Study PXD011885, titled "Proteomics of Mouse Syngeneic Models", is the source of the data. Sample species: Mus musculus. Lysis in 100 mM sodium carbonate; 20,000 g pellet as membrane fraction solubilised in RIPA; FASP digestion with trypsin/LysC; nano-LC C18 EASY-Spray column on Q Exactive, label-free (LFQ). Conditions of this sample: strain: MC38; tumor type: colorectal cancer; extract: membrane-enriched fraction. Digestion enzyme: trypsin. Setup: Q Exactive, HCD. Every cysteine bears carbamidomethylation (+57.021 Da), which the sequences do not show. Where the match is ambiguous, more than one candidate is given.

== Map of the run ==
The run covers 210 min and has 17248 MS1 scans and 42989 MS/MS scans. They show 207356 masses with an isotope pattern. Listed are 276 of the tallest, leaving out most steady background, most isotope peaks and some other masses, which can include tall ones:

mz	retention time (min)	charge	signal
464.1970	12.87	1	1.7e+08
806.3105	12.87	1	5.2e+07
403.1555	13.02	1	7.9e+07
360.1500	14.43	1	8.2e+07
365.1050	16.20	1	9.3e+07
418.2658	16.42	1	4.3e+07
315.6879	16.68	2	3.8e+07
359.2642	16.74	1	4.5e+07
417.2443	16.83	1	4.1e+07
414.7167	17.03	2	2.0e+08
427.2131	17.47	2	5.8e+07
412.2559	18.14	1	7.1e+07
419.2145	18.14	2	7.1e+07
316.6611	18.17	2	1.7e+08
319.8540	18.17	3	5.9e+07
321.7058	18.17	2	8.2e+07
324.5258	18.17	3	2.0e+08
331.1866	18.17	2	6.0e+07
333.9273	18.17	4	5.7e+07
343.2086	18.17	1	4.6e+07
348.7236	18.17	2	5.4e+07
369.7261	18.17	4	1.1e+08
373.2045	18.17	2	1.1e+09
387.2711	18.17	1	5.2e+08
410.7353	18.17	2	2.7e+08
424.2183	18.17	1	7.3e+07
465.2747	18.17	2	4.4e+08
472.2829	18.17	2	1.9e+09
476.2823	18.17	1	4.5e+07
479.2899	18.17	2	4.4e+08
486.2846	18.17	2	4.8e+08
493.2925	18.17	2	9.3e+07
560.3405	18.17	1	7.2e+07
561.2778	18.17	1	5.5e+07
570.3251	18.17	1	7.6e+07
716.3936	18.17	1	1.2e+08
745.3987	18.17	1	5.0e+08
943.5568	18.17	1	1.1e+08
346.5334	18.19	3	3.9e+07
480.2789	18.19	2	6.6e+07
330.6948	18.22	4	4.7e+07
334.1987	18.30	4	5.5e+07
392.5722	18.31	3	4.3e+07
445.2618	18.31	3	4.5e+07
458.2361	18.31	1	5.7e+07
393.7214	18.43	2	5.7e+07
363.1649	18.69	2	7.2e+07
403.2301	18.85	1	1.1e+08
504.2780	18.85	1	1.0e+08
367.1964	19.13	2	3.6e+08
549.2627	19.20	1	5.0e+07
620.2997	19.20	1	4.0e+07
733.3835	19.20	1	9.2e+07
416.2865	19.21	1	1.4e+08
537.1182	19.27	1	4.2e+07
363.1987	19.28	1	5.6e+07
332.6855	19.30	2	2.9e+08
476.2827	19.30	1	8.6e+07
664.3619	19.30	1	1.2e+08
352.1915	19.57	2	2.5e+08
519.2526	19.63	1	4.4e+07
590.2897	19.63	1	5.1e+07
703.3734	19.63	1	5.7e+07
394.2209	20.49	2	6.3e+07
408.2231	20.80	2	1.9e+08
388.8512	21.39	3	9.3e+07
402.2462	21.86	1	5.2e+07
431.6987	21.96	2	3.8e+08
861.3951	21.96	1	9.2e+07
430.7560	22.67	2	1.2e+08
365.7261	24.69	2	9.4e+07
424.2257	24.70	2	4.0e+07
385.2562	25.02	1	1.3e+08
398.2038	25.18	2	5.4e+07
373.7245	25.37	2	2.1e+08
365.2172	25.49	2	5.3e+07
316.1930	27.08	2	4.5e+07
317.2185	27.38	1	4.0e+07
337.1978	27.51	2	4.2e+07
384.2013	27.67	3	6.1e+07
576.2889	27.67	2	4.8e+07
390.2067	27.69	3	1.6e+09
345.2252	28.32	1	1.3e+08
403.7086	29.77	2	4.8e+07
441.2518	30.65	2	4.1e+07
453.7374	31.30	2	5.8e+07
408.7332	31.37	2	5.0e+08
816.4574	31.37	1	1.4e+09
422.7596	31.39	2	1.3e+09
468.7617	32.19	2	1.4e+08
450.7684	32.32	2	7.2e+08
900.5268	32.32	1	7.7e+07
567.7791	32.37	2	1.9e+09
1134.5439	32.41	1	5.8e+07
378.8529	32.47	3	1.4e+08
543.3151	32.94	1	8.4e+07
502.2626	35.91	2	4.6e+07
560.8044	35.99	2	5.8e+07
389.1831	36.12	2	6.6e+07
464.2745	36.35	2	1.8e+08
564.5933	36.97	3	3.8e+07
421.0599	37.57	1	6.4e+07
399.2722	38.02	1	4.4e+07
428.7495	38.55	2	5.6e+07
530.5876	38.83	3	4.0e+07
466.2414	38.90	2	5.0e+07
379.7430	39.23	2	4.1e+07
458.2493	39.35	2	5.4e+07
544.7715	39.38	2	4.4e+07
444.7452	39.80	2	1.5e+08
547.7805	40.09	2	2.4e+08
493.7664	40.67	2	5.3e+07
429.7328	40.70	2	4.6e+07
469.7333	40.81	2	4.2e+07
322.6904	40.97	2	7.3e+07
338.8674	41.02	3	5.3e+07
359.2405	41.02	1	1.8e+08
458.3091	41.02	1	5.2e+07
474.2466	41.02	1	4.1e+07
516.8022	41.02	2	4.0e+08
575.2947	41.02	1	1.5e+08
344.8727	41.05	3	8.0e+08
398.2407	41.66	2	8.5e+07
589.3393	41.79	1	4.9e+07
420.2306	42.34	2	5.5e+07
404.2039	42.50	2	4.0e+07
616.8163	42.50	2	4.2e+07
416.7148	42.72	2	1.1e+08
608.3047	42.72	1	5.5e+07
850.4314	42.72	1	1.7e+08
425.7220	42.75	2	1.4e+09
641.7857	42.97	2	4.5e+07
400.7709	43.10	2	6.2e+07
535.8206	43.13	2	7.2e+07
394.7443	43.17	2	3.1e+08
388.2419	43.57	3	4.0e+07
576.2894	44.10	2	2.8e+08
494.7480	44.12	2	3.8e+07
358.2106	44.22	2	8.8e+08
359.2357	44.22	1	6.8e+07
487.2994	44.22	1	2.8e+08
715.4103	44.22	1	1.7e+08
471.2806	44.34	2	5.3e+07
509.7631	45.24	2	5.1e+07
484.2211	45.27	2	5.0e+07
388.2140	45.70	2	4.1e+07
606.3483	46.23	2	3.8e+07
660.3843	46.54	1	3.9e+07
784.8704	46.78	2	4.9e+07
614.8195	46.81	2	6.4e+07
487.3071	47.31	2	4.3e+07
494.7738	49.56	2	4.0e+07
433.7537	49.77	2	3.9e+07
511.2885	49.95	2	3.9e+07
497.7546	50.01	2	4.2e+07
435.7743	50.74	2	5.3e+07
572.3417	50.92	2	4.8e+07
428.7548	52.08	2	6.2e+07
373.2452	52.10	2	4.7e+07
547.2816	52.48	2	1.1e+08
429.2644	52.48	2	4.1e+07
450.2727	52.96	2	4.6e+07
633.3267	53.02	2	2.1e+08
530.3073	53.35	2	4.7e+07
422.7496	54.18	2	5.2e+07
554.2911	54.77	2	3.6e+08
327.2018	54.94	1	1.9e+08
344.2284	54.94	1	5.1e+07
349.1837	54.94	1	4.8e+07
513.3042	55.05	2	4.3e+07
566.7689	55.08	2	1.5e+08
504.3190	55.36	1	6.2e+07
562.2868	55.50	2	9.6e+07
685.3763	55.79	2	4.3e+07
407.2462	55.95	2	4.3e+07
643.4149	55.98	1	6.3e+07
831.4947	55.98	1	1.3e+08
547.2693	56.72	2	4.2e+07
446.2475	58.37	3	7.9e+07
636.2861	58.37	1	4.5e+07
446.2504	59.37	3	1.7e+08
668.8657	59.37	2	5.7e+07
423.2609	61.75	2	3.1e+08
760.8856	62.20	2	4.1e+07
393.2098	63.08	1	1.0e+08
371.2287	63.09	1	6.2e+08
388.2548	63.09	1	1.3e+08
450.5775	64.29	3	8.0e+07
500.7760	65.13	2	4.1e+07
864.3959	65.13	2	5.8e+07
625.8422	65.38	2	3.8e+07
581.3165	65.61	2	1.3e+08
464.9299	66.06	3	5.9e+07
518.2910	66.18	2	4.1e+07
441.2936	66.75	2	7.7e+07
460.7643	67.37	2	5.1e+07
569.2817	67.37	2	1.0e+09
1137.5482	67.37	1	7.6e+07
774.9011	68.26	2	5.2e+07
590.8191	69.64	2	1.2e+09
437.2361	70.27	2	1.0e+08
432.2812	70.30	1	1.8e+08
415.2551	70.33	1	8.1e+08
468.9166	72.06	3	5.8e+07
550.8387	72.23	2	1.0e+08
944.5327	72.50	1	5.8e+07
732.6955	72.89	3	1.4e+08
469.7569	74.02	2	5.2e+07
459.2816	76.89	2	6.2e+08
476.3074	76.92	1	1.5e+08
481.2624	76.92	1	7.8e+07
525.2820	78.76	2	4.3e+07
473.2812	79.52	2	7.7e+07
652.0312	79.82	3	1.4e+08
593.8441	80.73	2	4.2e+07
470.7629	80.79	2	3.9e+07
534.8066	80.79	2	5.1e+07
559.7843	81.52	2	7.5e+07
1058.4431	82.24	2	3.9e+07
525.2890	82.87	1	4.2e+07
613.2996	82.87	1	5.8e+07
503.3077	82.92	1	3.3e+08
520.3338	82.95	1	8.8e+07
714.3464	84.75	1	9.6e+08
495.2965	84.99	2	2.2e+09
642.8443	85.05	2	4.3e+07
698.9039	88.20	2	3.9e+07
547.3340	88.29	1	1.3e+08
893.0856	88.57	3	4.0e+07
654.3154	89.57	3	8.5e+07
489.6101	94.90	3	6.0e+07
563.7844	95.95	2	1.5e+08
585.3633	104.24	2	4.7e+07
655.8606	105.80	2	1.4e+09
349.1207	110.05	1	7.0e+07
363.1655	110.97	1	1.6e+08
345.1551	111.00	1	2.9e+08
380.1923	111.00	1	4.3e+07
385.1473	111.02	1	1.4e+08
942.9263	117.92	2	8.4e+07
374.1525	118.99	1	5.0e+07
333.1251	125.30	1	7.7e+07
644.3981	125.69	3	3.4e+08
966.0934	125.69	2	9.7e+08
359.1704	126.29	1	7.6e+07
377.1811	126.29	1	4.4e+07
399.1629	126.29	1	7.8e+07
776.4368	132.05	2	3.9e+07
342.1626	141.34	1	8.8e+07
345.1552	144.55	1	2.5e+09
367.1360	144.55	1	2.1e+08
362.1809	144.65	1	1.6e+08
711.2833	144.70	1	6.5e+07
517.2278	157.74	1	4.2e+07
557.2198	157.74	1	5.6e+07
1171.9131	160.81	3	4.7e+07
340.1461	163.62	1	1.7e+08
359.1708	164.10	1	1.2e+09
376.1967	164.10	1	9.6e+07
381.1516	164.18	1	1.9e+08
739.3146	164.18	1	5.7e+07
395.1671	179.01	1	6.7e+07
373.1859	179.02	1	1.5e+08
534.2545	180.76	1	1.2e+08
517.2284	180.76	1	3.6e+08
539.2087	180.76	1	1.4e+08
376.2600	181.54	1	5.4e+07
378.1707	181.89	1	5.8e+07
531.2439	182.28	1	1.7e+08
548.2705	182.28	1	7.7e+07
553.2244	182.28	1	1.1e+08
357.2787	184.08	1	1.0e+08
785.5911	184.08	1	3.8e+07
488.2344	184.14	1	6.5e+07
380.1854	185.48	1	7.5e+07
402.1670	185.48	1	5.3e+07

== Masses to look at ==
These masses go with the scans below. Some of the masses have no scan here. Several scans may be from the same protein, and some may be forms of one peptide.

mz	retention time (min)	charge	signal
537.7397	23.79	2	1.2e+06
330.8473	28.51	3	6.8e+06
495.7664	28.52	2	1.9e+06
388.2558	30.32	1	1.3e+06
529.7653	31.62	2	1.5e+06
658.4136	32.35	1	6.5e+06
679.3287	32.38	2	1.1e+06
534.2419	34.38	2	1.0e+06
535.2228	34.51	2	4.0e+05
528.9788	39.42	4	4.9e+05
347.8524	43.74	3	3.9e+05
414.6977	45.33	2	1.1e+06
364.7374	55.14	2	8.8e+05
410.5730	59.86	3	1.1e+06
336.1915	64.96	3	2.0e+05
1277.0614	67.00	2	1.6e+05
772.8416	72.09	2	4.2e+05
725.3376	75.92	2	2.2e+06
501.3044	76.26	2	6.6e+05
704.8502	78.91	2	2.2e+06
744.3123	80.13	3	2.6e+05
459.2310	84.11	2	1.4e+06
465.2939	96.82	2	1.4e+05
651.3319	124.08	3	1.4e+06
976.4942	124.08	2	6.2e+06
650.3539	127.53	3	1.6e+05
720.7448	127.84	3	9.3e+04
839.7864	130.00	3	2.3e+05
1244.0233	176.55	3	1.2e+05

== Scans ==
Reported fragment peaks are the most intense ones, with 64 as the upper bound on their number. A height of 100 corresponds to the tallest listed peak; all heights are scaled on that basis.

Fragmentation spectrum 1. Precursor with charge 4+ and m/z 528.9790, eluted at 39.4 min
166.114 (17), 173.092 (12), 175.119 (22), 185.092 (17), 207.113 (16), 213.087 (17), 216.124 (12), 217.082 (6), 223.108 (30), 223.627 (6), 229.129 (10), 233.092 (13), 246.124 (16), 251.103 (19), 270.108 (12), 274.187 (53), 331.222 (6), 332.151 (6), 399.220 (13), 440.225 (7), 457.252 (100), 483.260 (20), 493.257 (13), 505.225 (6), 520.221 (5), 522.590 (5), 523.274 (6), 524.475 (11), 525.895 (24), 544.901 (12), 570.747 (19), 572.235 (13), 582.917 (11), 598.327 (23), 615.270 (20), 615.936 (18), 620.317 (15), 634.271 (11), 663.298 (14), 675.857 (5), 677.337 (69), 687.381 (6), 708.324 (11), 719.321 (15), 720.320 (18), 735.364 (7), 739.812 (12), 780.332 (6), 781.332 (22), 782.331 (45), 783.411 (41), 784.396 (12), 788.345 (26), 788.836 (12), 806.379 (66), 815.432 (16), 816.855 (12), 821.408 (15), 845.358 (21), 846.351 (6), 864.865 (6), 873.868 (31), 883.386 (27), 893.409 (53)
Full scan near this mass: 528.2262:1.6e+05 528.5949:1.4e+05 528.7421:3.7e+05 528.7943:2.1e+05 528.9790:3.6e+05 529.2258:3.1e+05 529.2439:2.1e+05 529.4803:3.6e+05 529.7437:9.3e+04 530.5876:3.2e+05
Sequence: PDGPGGGPGGSHMGGNYGDDRR
Assignment confidence: very strong
Peak identities: 175.119 y1, 331.222 y2, 166.114 y2++, 223.627 y3++, 505.225 y9++, 570.747 y10++, 739.812 y14++, 788.345 y15++, 525.895 y15+++, 816.855 y16++, 544.901 y16+++, 845.358 y17++, 873.868 y18++, 582.917 y18+++, 615.270 y19+++, 634.271 y20+++, 213.087 b2, 270.108 b3, 864.865 y18-H2O++, 520.221 b7-H2O, 572.235 b14-H2O++, 185.092 a2, 524.475 parent-H2O++++

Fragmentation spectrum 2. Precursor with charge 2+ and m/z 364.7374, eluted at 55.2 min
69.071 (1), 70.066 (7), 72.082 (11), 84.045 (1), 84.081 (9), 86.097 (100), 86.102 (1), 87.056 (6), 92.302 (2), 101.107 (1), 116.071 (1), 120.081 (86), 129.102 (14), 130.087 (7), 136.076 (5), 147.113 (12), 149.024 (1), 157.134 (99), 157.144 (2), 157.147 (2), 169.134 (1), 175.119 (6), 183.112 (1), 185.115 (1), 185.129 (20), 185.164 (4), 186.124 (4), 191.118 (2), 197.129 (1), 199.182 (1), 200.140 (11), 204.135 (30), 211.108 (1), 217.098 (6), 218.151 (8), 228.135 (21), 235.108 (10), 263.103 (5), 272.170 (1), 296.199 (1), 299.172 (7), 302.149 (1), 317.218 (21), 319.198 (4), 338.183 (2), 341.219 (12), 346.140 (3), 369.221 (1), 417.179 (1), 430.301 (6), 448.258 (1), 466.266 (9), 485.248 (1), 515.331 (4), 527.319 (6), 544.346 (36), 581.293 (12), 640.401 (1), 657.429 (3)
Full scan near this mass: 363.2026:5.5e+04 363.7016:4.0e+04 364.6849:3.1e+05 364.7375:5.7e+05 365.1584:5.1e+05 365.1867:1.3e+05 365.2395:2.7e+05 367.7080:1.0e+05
Sequence: ALNLIGK
Assignment confidence: very strong
Peak identities: 147.113 y1, 204.135 y2, 317.218 y3, 430.301 y4, 544.346 y5, 657.429 y6, 185.129 b2, 299.172 b3, 129.102 y1-H2O, 130.087 y1-NH3, 186.124 y2-H2O, 527.319 y5-NH3, 640.401 y6-NH3, 157.134 a2, 200.140 internal LN-CO, 228.135 internal LN, 341.219 internal LNL, 84.081 immonium K-NH3, 86.097 immonium L/I, 87.056 immonium N, 101.107 immonium K

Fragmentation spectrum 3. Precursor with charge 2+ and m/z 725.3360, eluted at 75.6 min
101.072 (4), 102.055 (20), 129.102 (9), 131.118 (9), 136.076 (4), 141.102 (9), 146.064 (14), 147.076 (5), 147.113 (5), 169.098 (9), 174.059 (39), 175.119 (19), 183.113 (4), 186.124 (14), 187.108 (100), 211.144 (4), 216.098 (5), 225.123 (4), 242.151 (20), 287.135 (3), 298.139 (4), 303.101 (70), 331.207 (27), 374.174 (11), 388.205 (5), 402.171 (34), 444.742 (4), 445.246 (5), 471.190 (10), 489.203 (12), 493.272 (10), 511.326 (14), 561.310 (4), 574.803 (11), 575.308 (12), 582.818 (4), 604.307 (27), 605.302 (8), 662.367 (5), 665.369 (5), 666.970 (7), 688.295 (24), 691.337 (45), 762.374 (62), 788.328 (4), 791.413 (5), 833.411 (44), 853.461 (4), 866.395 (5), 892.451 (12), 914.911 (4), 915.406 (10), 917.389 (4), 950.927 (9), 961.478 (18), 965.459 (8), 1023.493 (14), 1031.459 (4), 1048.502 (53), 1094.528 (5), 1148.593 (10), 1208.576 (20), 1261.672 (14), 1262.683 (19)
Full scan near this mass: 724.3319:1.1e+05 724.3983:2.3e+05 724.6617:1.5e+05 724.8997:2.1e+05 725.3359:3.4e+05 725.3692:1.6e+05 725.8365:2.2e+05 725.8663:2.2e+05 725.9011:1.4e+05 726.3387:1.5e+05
Sequence: (+42.01)-MEVSQAASGTDGVR
Assignment confidence: very strong
Peak identities: 175.119 y1, 331.207 y3, 604.307 y6, 691.337 y7, 762.374 y8, 833.411 y9, 961.478 y10, 1048.502 y11, 174.059 b1, 303.101 b2, 402.171 b3, 489.203 b4, 688.295 b6, 471.190 b4-H2O, 146.064 a1, 374.174 a3, 169.098 internal VS-H2O, 187.108 internal VS, 216.098 internal SQ, 287.135 internal SQA, 101.072 immonium Q, 102.055 immonium E

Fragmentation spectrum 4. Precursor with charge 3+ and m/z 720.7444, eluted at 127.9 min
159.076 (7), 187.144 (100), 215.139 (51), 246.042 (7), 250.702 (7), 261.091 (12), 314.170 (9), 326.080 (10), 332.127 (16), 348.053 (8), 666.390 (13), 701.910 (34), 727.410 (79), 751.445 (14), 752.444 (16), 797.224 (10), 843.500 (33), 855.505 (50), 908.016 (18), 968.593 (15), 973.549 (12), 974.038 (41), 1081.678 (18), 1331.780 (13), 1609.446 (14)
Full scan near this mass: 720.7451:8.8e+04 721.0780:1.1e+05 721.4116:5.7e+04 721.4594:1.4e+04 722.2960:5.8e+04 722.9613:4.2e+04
Sequence: TLMEALVASYLIKPEVQVR
Assignment confidence: very strong
Peak identities: 727.410 y6, 855.505 y7, 968.593 y8, 1081.678 y9, 1331.780 y11, 666.390 y11++, 701.910 y12++, 751.445 y13++, 843.500 y15++, 908.016 y16++, 973.549 y17++, 215.139 b2, 187.144 a2, 159.076 internal AS, 261.091 internal ME, 314.170 internal EAL, 332.127 internal MEA

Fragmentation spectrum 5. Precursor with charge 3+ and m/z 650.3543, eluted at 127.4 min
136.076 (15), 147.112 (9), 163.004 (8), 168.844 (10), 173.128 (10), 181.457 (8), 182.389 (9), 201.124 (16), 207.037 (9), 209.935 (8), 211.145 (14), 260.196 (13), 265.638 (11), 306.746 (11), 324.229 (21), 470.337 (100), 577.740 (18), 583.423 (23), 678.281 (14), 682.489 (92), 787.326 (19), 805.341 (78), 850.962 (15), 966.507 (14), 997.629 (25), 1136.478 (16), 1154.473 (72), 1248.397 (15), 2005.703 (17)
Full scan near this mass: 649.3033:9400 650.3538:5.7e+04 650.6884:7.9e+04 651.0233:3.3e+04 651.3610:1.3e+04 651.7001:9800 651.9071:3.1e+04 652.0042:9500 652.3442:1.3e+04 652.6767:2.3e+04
Sequence: EDRFQEFSDIVIPLIK
Assignment confidence: very strong
Peak identities: 147.112 y1, 260.196 y2, 470.337 y4, 583.423 y5, 682.489 y6, 997.629 y9, 805.341 b6, 1154.473 b9, 577.740 b9++, 787.326 b6-H2O, 1136.478 b9-H2O, 211.145 internal IP, 324.229 internal IPL

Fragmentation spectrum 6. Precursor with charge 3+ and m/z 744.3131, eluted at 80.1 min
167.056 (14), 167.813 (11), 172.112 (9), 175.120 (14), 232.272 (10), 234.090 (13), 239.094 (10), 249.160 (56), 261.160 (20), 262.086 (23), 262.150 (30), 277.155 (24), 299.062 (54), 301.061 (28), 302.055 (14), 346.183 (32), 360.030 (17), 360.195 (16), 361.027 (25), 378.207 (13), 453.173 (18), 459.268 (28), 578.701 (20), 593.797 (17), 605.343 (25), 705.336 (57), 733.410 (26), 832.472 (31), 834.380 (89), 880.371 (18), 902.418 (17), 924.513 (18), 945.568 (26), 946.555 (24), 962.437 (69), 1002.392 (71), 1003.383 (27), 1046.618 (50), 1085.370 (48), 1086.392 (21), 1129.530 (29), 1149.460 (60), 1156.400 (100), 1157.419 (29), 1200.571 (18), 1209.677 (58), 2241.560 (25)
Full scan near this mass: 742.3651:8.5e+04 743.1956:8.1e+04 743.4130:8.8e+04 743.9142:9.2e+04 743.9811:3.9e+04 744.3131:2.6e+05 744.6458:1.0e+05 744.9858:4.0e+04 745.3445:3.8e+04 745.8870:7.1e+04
Sequence: DDENHEESEALQEDMLGNR
Assignment confidence: strong
Peak identities: 175.120 y1, 346.183 y3, 459.268 y4, 705.336 y6, 834.380 y7, 962.437 y8, 1085.370 b9, 1156.400 b10, 578.701 b10++, 1129.530 y10-NH3

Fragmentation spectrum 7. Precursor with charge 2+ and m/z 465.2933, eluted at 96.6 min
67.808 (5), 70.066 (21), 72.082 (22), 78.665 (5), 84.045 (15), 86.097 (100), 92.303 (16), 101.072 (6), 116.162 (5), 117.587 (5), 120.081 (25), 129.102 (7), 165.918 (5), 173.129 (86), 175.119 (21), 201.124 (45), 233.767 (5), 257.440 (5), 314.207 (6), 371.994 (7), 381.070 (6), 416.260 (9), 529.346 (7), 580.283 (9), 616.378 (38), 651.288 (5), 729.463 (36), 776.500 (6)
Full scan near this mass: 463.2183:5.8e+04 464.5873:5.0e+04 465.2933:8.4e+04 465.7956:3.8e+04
Sequence: SLLSILQR
Assignment confidence: very strong
Peak identities: 175.119 y1, 416.260 y3, 529.346 y4, 616.378 y5, 729.463 y6, 201.124 b2, 314.207 b3, 173.129 a2, 84.045 immonium Q-NH3, 86.097 immonium L/I, 101.072 immonium Q

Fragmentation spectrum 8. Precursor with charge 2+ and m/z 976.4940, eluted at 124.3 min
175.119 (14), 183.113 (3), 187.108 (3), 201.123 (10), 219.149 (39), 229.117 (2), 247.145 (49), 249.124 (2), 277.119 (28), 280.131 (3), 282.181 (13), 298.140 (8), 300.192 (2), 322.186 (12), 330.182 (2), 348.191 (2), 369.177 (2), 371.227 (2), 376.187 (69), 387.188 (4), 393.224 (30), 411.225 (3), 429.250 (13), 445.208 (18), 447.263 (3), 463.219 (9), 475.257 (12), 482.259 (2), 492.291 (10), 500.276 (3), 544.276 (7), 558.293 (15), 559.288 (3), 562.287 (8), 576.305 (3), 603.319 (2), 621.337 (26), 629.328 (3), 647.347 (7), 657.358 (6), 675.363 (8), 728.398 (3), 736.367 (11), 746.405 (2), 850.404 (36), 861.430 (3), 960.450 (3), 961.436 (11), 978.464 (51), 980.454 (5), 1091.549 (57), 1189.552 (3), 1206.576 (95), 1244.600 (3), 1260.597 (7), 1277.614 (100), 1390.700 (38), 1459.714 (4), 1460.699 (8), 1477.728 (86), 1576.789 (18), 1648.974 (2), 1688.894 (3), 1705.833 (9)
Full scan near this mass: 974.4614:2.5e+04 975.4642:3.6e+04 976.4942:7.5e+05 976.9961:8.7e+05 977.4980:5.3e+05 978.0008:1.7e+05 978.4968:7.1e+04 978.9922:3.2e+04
Sequence: VFEVSLADLQNDEVAFR
Assignment confidence: very strong
Peak identities: 175.119 y1, 322.186 y2, 393.224 y3, 492.291 y4, 621.337 y5, 736.367 y6, 850.404 y7, 978.464 y8, 1091.549 y9, 1206.576 y10, 1277.614 y11, 1390.700 y12, 1477.728 y13, 1576.789 y14, 1705.833 y15, 247.145 b2, 376.187 b3, 475.257 b4, 562.287 b5, 675.363 b6, 746.405 b7, 861.430 b8, 1460.699 b13, 603.319 y5-H2O, 960.450 y8-H2O, 961.436 y8-NH3, 1189.552 y10-NH3, 1260.597 y11-NH3, 1459.714 y13-H2O, 544.276 b5-H2O, 657.358 b6-H2O, 728.398 b7-H2O, 219.149 a2, 348.191 a3, 447.263 a4, 183.113 internal SL-H2O, 187.108 internal VS, 201.123 internal SL, 229.117 internal EV, 249.124 internal FE-CO, 277.119 internal FE, 282.181 internal VSL-H2O, 300.192 internal VSL, 371.227 internal VSLA, 387.188 internal SLAD, 463.219 internal FEVS

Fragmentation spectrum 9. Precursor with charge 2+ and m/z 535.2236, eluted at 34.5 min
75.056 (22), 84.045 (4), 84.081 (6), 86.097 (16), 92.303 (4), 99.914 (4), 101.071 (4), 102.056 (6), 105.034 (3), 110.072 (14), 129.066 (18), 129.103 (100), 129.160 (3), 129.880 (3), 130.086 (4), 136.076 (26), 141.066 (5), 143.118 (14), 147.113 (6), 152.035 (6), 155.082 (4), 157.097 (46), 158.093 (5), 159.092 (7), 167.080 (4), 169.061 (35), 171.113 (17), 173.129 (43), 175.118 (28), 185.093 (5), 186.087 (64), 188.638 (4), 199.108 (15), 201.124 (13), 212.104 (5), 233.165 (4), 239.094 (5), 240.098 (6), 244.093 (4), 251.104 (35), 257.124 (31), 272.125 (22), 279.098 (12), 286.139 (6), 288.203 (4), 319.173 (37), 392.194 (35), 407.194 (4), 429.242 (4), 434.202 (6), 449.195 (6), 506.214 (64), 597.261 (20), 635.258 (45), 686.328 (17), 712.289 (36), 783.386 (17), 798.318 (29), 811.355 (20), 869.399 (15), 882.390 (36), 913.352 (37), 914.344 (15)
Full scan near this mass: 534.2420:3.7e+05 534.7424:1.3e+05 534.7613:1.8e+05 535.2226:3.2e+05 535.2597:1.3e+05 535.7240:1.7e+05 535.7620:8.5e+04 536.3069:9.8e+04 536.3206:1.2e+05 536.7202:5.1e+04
Sequence: GVDYEGGGCR
Assignment confidence: very strong
Peak identities: 175.118 y1, 449.195 y4, 506.214 y5, 635.258 y6, 798.318 y7, 913.352 y8, 157.097 b2, 272.125 b3, 158.093 y1-NH3, 129.103 a2, 244.093 internal EGG, 84.045 immonium E-H2O, 102.056 immonium E, 136.076 immonium Y
Looks chimeric with: GQAVDYDGSR, charge 2, m/z 534.24; its peaks: 186.087 b2, 257.124 b3, 319.173 y3, 434.202 y4, 597.261 y5, 712.289 y6, 811.355 y7

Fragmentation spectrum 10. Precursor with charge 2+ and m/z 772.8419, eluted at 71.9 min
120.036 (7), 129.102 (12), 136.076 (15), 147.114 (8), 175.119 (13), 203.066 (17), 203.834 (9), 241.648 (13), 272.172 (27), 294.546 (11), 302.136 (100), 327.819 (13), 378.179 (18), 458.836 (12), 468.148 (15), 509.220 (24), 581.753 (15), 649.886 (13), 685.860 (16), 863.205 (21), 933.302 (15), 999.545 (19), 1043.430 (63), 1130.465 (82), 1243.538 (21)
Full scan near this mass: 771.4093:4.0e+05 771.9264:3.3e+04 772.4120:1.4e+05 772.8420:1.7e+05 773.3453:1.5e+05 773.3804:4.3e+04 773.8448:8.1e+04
Sequence: SDVLSGENAYMCAK
Assignment confidence: very strong
Peak identities: 147.114 y1, 378.179 y3, 509.220 y4, 1043.430 y9, 1130.465 y10, 1243.538 y11, 203.066 b2, 302.136 b3, 129.102 y1-H2O, 136.076 immonium Y

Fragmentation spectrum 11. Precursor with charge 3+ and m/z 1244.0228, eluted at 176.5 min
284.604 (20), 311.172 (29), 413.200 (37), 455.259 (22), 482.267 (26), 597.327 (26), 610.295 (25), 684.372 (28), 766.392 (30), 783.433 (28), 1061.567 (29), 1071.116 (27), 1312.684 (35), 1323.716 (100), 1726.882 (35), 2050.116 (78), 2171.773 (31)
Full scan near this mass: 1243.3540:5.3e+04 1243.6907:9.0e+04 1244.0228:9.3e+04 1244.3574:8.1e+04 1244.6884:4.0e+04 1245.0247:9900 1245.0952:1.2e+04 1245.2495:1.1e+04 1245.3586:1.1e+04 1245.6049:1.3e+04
Sequence: AASVINQVLSVPEVSIAPLLELTAYEIFEQDLKK at M+2
Assignment confidence: weak
Peak identities: 1312.684 y10, 1726.882 y14, 2050.116 y17, 1323.716 y23++, 684.372 b7, 783.433 b8, 311.172 b4-H2O, 413.200 internal SVPE, 455.259 internal VINQ, 597.327 internal PEVSIA

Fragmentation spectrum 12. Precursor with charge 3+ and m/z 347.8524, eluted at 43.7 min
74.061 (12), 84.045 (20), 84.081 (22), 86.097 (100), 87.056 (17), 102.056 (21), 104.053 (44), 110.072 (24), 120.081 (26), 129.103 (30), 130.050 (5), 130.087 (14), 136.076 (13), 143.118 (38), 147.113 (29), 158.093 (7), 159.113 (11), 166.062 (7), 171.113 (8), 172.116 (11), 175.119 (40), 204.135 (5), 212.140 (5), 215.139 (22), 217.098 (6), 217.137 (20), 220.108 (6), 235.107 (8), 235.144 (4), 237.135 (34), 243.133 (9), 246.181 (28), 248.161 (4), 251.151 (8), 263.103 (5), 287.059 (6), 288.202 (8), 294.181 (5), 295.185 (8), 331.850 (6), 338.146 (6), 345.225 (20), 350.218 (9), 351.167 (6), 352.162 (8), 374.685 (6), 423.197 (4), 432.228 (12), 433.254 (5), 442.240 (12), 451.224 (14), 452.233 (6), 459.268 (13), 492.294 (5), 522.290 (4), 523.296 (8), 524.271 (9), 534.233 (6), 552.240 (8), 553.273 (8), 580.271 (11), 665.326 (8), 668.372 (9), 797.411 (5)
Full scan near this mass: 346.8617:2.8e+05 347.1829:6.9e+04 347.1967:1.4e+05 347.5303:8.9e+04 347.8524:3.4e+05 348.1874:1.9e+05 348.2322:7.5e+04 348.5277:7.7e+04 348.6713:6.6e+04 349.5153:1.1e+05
Sequence: MIEAHVDVK
Assignment confidence: weak
Peak identities: 147.113 y1, 74.061 y1++, 246.181 y2, 668.372 y6, 797.411 y7, 129.103 y1-H2O, 130.087 y1-NH3, 217.137 a2, 338.146 internal EAH, 352.162 internal HVD, 423.197 internal AHVD, 84.045 immonium E-H2O, 84.081 immonium K-NH3, 86.097 immonium L/I, 102.056 immonium E, 104.053 immonium M, 110.072 immonium H

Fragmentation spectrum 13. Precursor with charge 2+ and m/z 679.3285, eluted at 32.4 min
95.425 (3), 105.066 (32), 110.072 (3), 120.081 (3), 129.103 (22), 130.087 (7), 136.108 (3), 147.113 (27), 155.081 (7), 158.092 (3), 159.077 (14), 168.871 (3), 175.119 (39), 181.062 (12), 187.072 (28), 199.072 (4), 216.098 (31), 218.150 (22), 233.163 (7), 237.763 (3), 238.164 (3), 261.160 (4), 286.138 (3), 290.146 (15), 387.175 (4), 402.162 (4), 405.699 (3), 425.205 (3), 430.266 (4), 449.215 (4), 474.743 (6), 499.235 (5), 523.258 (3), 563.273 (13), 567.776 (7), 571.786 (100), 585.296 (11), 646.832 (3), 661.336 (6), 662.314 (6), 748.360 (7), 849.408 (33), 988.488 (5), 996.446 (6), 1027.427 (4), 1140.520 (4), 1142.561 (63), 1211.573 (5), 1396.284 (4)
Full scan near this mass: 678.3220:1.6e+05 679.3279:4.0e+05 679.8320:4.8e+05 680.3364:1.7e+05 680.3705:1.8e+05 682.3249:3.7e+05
Sequence: SQPGPCRDEIAK
Assignment confidence: strong
Peak identities: 147.113 y1, 218.150 y2, 988.488 y8, 523.258 y9++, 1142.561 y10, 571.786 y10++, 216.098 b2, 1027.427 b9, 1140.520 b10, 129.103 y1-H2O, 130.087 y1-NH3, 563.273 y10-NH3++, 199.072 b2-NH3, 449.215 b5-H2O, 155.081 internal PG

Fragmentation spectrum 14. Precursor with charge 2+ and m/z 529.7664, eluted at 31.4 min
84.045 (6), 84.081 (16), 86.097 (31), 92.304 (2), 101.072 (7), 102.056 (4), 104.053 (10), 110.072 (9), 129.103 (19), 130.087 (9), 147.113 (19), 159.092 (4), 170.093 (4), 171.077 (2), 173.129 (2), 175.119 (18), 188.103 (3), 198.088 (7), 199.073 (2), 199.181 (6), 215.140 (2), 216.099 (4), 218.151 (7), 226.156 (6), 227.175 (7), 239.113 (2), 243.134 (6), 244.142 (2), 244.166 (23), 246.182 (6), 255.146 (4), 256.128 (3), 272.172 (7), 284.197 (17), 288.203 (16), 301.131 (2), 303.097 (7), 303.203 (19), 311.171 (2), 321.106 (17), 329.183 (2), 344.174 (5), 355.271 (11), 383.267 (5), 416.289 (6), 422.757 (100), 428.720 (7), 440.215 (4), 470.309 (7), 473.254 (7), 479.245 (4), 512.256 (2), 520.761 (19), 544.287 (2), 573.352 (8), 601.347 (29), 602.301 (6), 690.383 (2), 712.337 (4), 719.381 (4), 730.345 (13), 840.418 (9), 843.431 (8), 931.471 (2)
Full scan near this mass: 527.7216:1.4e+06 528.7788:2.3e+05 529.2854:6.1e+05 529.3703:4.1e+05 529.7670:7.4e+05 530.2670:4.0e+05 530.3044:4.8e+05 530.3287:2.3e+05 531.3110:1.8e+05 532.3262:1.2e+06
Sequence: QSLEGASNPR
Assignment confidence: very strong
Peak identities: 175.119 y1, 272.172 y2, 473.254 y4, 544.287 y5, 730.345 y7, 843.431 y8, 216.099 b2, 329.183 b3, 255.146 y2-NH3, 712.337 y7-H2O, 198.088 b2-H2O, 199.073 b2-NH3, 311.171 b3-H2O, 440.215 b4-H2O, 101.072 a1, 188.103 a2, 520.761 parent-H2O++, 84.045 immonium E-H2O, 86.097 immonium L/I, 102.056 immonium E

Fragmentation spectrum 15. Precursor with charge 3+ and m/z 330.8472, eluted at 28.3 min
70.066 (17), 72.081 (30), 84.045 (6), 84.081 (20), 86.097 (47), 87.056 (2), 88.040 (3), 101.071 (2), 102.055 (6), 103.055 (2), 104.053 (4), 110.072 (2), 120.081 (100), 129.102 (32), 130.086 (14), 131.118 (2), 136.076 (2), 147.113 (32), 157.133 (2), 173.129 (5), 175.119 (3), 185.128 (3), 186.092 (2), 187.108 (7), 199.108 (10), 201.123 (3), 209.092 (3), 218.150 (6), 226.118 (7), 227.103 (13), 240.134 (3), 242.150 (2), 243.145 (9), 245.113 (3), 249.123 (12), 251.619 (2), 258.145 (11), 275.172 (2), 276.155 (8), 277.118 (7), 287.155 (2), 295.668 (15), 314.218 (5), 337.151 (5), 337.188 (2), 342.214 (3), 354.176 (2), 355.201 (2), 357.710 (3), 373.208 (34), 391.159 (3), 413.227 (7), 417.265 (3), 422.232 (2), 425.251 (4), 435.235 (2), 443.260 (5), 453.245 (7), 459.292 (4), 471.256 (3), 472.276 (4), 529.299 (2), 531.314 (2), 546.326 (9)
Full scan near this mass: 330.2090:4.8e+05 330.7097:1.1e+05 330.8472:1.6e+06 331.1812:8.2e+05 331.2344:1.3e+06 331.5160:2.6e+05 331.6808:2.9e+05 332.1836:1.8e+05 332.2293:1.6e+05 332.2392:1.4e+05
Sequence: FENKVPEK
Assignment confidence: very strong
Peak identities: 147.113 y1, 276.155 y2, 373.208 y3, 187.108 y3++, 472.276 y4, 357.710 y6++, 422.232 y7++, 277.118 b2, 391.159 b3, 129.102 y1-H2O, 130.086 y1-NH3, 258.145 y2-H2O, 355.201 y3-H2O, 413.227 y7-H2O++, 251.619 b4-NH3++, 249.123 a2, 199.108 internal PE-CO, 209.092 internal PE-H2O, 227.103 internal PE, 243.145 internal NK, 342.214 internal NKV, 471.256 internal ENKV, 70.066 immonium P, 72.081 immonium V, 84.045 immonium E-H2O, 84.081 immonium K-NH3, 87.056 immonium N, 102.055 immonium E, 120.081 immonium F

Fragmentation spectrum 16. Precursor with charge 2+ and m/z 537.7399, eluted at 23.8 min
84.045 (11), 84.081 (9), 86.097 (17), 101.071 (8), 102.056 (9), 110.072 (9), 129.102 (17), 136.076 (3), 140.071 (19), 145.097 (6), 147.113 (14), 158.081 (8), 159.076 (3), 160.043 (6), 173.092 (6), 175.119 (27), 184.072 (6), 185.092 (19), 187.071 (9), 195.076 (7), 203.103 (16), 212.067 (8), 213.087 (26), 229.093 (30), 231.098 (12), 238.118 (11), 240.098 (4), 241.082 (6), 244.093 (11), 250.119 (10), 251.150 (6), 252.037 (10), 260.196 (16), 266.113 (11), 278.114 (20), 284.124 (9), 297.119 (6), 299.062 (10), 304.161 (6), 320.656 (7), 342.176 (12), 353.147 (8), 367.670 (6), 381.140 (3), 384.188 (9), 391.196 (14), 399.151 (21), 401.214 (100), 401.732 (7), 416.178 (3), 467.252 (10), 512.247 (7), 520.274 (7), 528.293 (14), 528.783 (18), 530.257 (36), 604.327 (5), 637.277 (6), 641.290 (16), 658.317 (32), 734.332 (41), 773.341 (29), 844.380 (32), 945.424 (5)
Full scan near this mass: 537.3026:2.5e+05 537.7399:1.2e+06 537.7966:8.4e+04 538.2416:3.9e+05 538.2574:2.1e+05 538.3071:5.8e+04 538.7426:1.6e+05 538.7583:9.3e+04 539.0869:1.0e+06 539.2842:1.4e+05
Sequence: ETADQEPER
Assignment confidence: very strong
Peak identities: 175.119 y1, 304.161 y2, 401.214 y3, 530.257 y4, 658.317 y5, 773.341 y6, 844.380 y7, 945.424 y8, 231.098 b2, 384.188 y3-NH3, 512.247 y4-H2O, 641.290 y5-NH3, 320.656 y5-H2O++, 213.087 b2-H2O, 284.124 b3-H2O, 399.151 b4-H2O, 102.056 a1, 203.103 a2, 145.097 internal TA-CO, 159.076 internal AD-CO, 173.092 internal TA, 187.071 internal AD, 244.093 internal DQ, 416.178 internal TADQ, 84.045 immonium E-H2O, 101.071 immonium Q

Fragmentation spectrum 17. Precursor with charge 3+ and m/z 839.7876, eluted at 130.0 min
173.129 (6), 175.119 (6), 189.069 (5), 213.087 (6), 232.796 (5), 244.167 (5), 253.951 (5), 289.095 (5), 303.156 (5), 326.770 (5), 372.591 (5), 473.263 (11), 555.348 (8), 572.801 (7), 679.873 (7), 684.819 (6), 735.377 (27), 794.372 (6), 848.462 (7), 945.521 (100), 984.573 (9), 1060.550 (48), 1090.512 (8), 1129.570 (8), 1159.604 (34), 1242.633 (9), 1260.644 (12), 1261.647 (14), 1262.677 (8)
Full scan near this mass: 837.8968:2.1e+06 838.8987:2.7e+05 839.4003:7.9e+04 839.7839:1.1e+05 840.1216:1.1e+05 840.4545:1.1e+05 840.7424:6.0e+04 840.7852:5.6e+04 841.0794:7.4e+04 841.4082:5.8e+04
Sequence: KELLASLTQCLTVDPLSTSVWR
Assignment confidence: strong
Peak identities: 175.119 y1, 735.377 y6, 848.462 y7, 945.521 y8, 473.263 y8++, 1060.550 y9, 1159.604 y10, 1260.644 y11, 555.348 b5, 984.573 b9, 572.801 b10++, 679.873 b12++, 1242.633 y11-H2O, 213.087 internal DP, 289.095 internal QC, 1261.647 y11 iso1

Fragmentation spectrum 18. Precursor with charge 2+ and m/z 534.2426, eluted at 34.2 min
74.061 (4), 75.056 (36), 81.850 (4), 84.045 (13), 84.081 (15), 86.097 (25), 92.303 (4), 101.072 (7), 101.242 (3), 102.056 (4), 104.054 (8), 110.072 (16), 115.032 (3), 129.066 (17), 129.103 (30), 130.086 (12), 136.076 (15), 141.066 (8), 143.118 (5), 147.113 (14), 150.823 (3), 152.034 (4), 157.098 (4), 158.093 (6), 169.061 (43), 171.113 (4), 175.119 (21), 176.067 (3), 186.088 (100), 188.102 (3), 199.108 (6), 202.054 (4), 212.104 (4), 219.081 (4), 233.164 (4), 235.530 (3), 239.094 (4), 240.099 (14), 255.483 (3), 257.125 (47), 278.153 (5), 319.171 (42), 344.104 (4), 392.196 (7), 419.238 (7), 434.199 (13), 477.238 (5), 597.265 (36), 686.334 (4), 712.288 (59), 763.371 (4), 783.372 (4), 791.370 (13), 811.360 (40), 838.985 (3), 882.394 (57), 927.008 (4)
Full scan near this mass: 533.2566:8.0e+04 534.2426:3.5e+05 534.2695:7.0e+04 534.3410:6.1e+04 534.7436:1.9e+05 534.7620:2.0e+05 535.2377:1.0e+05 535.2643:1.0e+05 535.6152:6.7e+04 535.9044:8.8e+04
Sequence: GQAVDYDGSR
Assignment confidence: very strong
Peak identities: 175.119 y1, 319.171 y3, 434.199 y4, 597.265 y5, 712.288 y6, 811.360 y7, 882.394 y8, 186.088 b2, 257.125 b3, 169.061 b2-NH3, 240.099 b3-NH3, 158.093 a2, 143.118 internal AV-CO, 171.113 internal AV, 84.045 immonium Q-NH3, 101.072 immonium Q, 136.076 immonium Y

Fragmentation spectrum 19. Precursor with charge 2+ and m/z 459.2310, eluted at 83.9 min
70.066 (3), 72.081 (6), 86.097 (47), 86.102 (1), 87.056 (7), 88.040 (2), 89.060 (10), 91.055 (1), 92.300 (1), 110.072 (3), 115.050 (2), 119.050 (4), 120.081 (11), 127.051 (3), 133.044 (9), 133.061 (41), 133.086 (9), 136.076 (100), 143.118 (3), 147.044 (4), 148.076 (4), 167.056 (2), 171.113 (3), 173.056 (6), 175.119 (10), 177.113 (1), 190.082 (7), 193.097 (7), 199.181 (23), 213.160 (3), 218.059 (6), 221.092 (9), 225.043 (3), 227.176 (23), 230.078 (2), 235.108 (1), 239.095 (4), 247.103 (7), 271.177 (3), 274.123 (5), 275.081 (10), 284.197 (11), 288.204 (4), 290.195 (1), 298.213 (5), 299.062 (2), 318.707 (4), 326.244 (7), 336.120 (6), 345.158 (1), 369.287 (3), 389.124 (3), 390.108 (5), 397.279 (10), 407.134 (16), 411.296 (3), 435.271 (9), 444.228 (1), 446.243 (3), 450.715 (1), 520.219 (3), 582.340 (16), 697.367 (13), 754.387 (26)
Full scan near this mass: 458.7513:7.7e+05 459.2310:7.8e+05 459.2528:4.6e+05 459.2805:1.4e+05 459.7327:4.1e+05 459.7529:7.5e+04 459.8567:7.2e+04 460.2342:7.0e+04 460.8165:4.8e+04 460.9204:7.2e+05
Sequence: YGDFFIR
Assignment confidence: very strong
Peak identities: 175.119 y1, 288.204 y2, 435.271 y3, 582.340 y4, 697.367 y5, 754.387 y6, 221.092 b2, 336.120 b3, 271.177 y2-NH3, 193.097 a2, 450.715 parent-NH3++, 173.056 internal GD, 86.097 immonium L/I, 88.040 immonium D, 120.081 immonium F, 136.076 immonium Y

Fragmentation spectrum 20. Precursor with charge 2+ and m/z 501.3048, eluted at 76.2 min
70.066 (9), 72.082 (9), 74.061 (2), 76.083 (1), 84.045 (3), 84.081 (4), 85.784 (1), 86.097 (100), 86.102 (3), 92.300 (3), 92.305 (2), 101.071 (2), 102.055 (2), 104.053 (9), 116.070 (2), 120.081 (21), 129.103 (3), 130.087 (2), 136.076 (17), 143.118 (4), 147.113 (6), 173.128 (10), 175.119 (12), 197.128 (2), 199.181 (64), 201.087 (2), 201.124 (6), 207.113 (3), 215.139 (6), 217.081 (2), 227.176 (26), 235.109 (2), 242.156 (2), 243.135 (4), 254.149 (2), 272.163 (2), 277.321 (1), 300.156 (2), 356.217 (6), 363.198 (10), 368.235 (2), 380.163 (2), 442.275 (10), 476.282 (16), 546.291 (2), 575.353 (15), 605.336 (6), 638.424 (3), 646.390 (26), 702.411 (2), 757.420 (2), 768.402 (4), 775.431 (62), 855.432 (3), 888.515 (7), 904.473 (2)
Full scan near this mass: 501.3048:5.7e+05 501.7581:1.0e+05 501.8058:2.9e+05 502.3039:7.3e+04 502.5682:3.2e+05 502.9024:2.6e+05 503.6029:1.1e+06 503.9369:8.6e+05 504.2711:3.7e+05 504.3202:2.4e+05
Sequence: LLEAVLTSR
Assignment confidence: very strong
Peak identities: 175.119 y1, 363.198 y3, 476.282 y4, 575.353 y5, 646.390 y6, 775.431 y7, 888.515 y8, 227.176 b2, 356.217 b3, 757.420 y7-H2O, 199.181 a2, 197.128 internal LT-H2O, 201.087 internal EA, 215.139 internal LT, 243.135 internal LE, 300.156 internal EAV, 72.082 immonium V, 74.061 immonium T, 84.045 immonium E-H2O, 86.097 immonium L/I, 102.055 immonium E

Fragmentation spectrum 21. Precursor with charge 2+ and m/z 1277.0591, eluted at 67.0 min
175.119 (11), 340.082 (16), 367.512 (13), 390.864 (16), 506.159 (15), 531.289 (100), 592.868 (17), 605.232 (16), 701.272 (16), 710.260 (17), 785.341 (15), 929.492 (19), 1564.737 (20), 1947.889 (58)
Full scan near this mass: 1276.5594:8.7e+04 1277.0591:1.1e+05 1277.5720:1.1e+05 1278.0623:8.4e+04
Sequence: EESCVPASQETSLGQDTSDPASTR at M+1
Assignment confidence: weak
Peak identities: 175.119 y1, 531.289 y5, 1564.737 y15, 1947.889 y19, 506.159 b4, 605.232 b5

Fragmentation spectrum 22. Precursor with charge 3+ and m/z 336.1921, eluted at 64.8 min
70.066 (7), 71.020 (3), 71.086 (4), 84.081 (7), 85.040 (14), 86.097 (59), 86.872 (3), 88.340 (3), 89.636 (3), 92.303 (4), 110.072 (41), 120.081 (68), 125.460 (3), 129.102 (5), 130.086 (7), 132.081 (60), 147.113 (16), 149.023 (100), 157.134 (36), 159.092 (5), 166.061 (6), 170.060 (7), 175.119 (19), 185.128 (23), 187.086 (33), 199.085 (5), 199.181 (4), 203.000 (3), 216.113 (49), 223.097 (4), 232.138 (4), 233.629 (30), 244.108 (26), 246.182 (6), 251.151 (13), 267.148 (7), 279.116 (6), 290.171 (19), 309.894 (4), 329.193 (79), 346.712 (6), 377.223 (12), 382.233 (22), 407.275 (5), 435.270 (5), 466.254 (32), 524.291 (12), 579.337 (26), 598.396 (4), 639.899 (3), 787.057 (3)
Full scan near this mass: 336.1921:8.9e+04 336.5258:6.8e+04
Sequence: GWALLHPGR
Assignment confidence: very strong
Peak identities: 175.119 y1, 232.138 y2, 329.193 y3, 466.254 y4, 233.629 y4++, 579.337 y5, 290.171 y5++, 346.712 y6++, 382.233 y7++, 244.108 b2, 216.113 a2, 157.134 internal AL-CO, 185.128 internal AL, 251.151 internal LH, 435.270 internal ALLH, 70.066 immonium P, 86.097 immonium L/I, 110.072 immonium H, 159.092 immonium W

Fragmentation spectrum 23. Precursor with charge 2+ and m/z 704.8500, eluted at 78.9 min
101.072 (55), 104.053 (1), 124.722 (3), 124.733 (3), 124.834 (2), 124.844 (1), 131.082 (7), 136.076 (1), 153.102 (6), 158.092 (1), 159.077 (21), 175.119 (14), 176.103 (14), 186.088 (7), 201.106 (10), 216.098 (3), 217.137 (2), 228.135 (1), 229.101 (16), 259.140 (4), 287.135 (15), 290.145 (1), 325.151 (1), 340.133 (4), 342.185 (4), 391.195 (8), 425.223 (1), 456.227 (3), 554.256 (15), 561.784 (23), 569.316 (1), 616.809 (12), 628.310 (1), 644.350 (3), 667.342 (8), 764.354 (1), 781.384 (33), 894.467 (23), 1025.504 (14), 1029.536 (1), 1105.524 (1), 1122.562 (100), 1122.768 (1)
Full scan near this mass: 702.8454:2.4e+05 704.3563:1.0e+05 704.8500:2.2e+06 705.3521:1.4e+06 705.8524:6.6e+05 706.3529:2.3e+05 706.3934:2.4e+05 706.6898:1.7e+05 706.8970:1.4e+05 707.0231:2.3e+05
Sequence: TGQPMINLYTDR
Assignment confidence: very strong
Peak identities: 175.119 y1, 290.145 y2, 391.195 y3, 554.256 y4, 667.342 y5, 781.384 y6, 894.467 y7, 1025.504 y8, 1122.562 y9, 561.784 y9++, 159.077 b2, 287.135 b3, 628.310 b6, 158.092 y1-NH3, 764.354 y6-NH3, 1105.524 y9-NH3, 616.809 y10-H2O++, 131.082 a2, 259.140 a3, 186.088 internal GQ, 201.106 internal PM-CO, 228.135 internal IN, 229.101 internal PM, 342.185 internal PMI, 456.227 internal PMIN, 101.072 immonium Q, 104.053 immonium M, 136.076 immonium Y

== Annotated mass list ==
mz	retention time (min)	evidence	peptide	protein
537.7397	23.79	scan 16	ETADQEPER	Ddx27
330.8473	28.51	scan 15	FENKVPEK	Cox7a2
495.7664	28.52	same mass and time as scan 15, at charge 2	FENKVPEK	Cox7a2
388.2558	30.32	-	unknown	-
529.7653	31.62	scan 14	QSLEGASNPR	Akap1
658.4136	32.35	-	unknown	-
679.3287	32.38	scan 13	SQPGPCRDEIAK	Akap1
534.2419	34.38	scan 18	GQAVDYDGSR	Pdia4
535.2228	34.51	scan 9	GVDYEGGGCR	Plod3
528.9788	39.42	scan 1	PDGPGGGPGGSHMGGNYGDDRR	Fus
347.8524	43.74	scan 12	MIEAHVDVK (uncertain)	Rps3a, if the peptide is right
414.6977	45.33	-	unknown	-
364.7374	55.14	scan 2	ALNLIGK	Akap1
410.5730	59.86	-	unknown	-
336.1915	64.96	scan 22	GWALLHPGR	Plod3 (or a close relative)
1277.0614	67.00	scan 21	EESCVPASQETSLGQDTSDPASTR at M+1 (uncertain)	Akap1, if the peptide is right
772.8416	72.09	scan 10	SDVLSGENAYMCAK	Usp36
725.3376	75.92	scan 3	(+42.01)-MEVSQAASGTDGVR	Arln
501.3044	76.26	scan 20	LLEAVLTSR	Noc4l
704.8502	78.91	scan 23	TGQPMINLYTDR	Fus
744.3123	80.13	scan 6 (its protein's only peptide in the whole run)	DDENHEESEALQEDMLGNR	Ccar1 (rests on one peptide)
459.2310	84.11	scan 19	YGDFFIR	Eif3l
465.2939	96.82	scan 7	SLLSILQR	Huwe1 (or a close relative)
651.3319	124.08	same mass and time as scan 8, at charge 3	VFEVSLADLQNDEVAFR	Rps3a
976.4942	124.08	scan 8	VFEVSLADLQNDEVAFR	Rps3a
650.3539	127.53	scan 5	EDRFQEFSDIVIPLIK	Ecpas
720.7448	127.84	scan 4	TLMEALVASYLIKPEVQVR	Ecpas
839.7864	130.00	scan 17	KELLASLTQCLTVDPLSTSVWR	Tmem214
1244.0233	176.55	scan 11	AASVINQVLSVPEVSIAPLLELTAYEIFEQDLKK at M+2 (uncertain)	Noc4l, if the peptide is right

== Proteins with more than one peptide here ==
- Scans 1 and 23: 2 peptides of RNA-binding protein FUS (Fus, P56959). These scans cover residues 310-321 and 445-466 of its 518 residues.
- Scans 2, 13 and 14: 3 peptides of A-kinase anchor protein 1, mitochondrial (Akap1, O08715). These scans cover residues 115-126, 427-436 and 621-627 of its 857 residues. Scan 21 may belong here too.
- Scans 4 and 5: 2 peptides of Proteasome adapter and scaffold protein ECM29 (Ecpas, Q6PDI5). These scans cover residues 474-492 and 1643-1658 of its 1840 residues.
- Scans 9 and 22: 2 peptides of Multifunctional procollagen lysine hydroxylase and glycosyltransferase LH3 (Plod3, Q9R0E1). These scans cover residues 686-695 and 709-717 of its 741 residues. 1 of the peptides could also come from a close relative.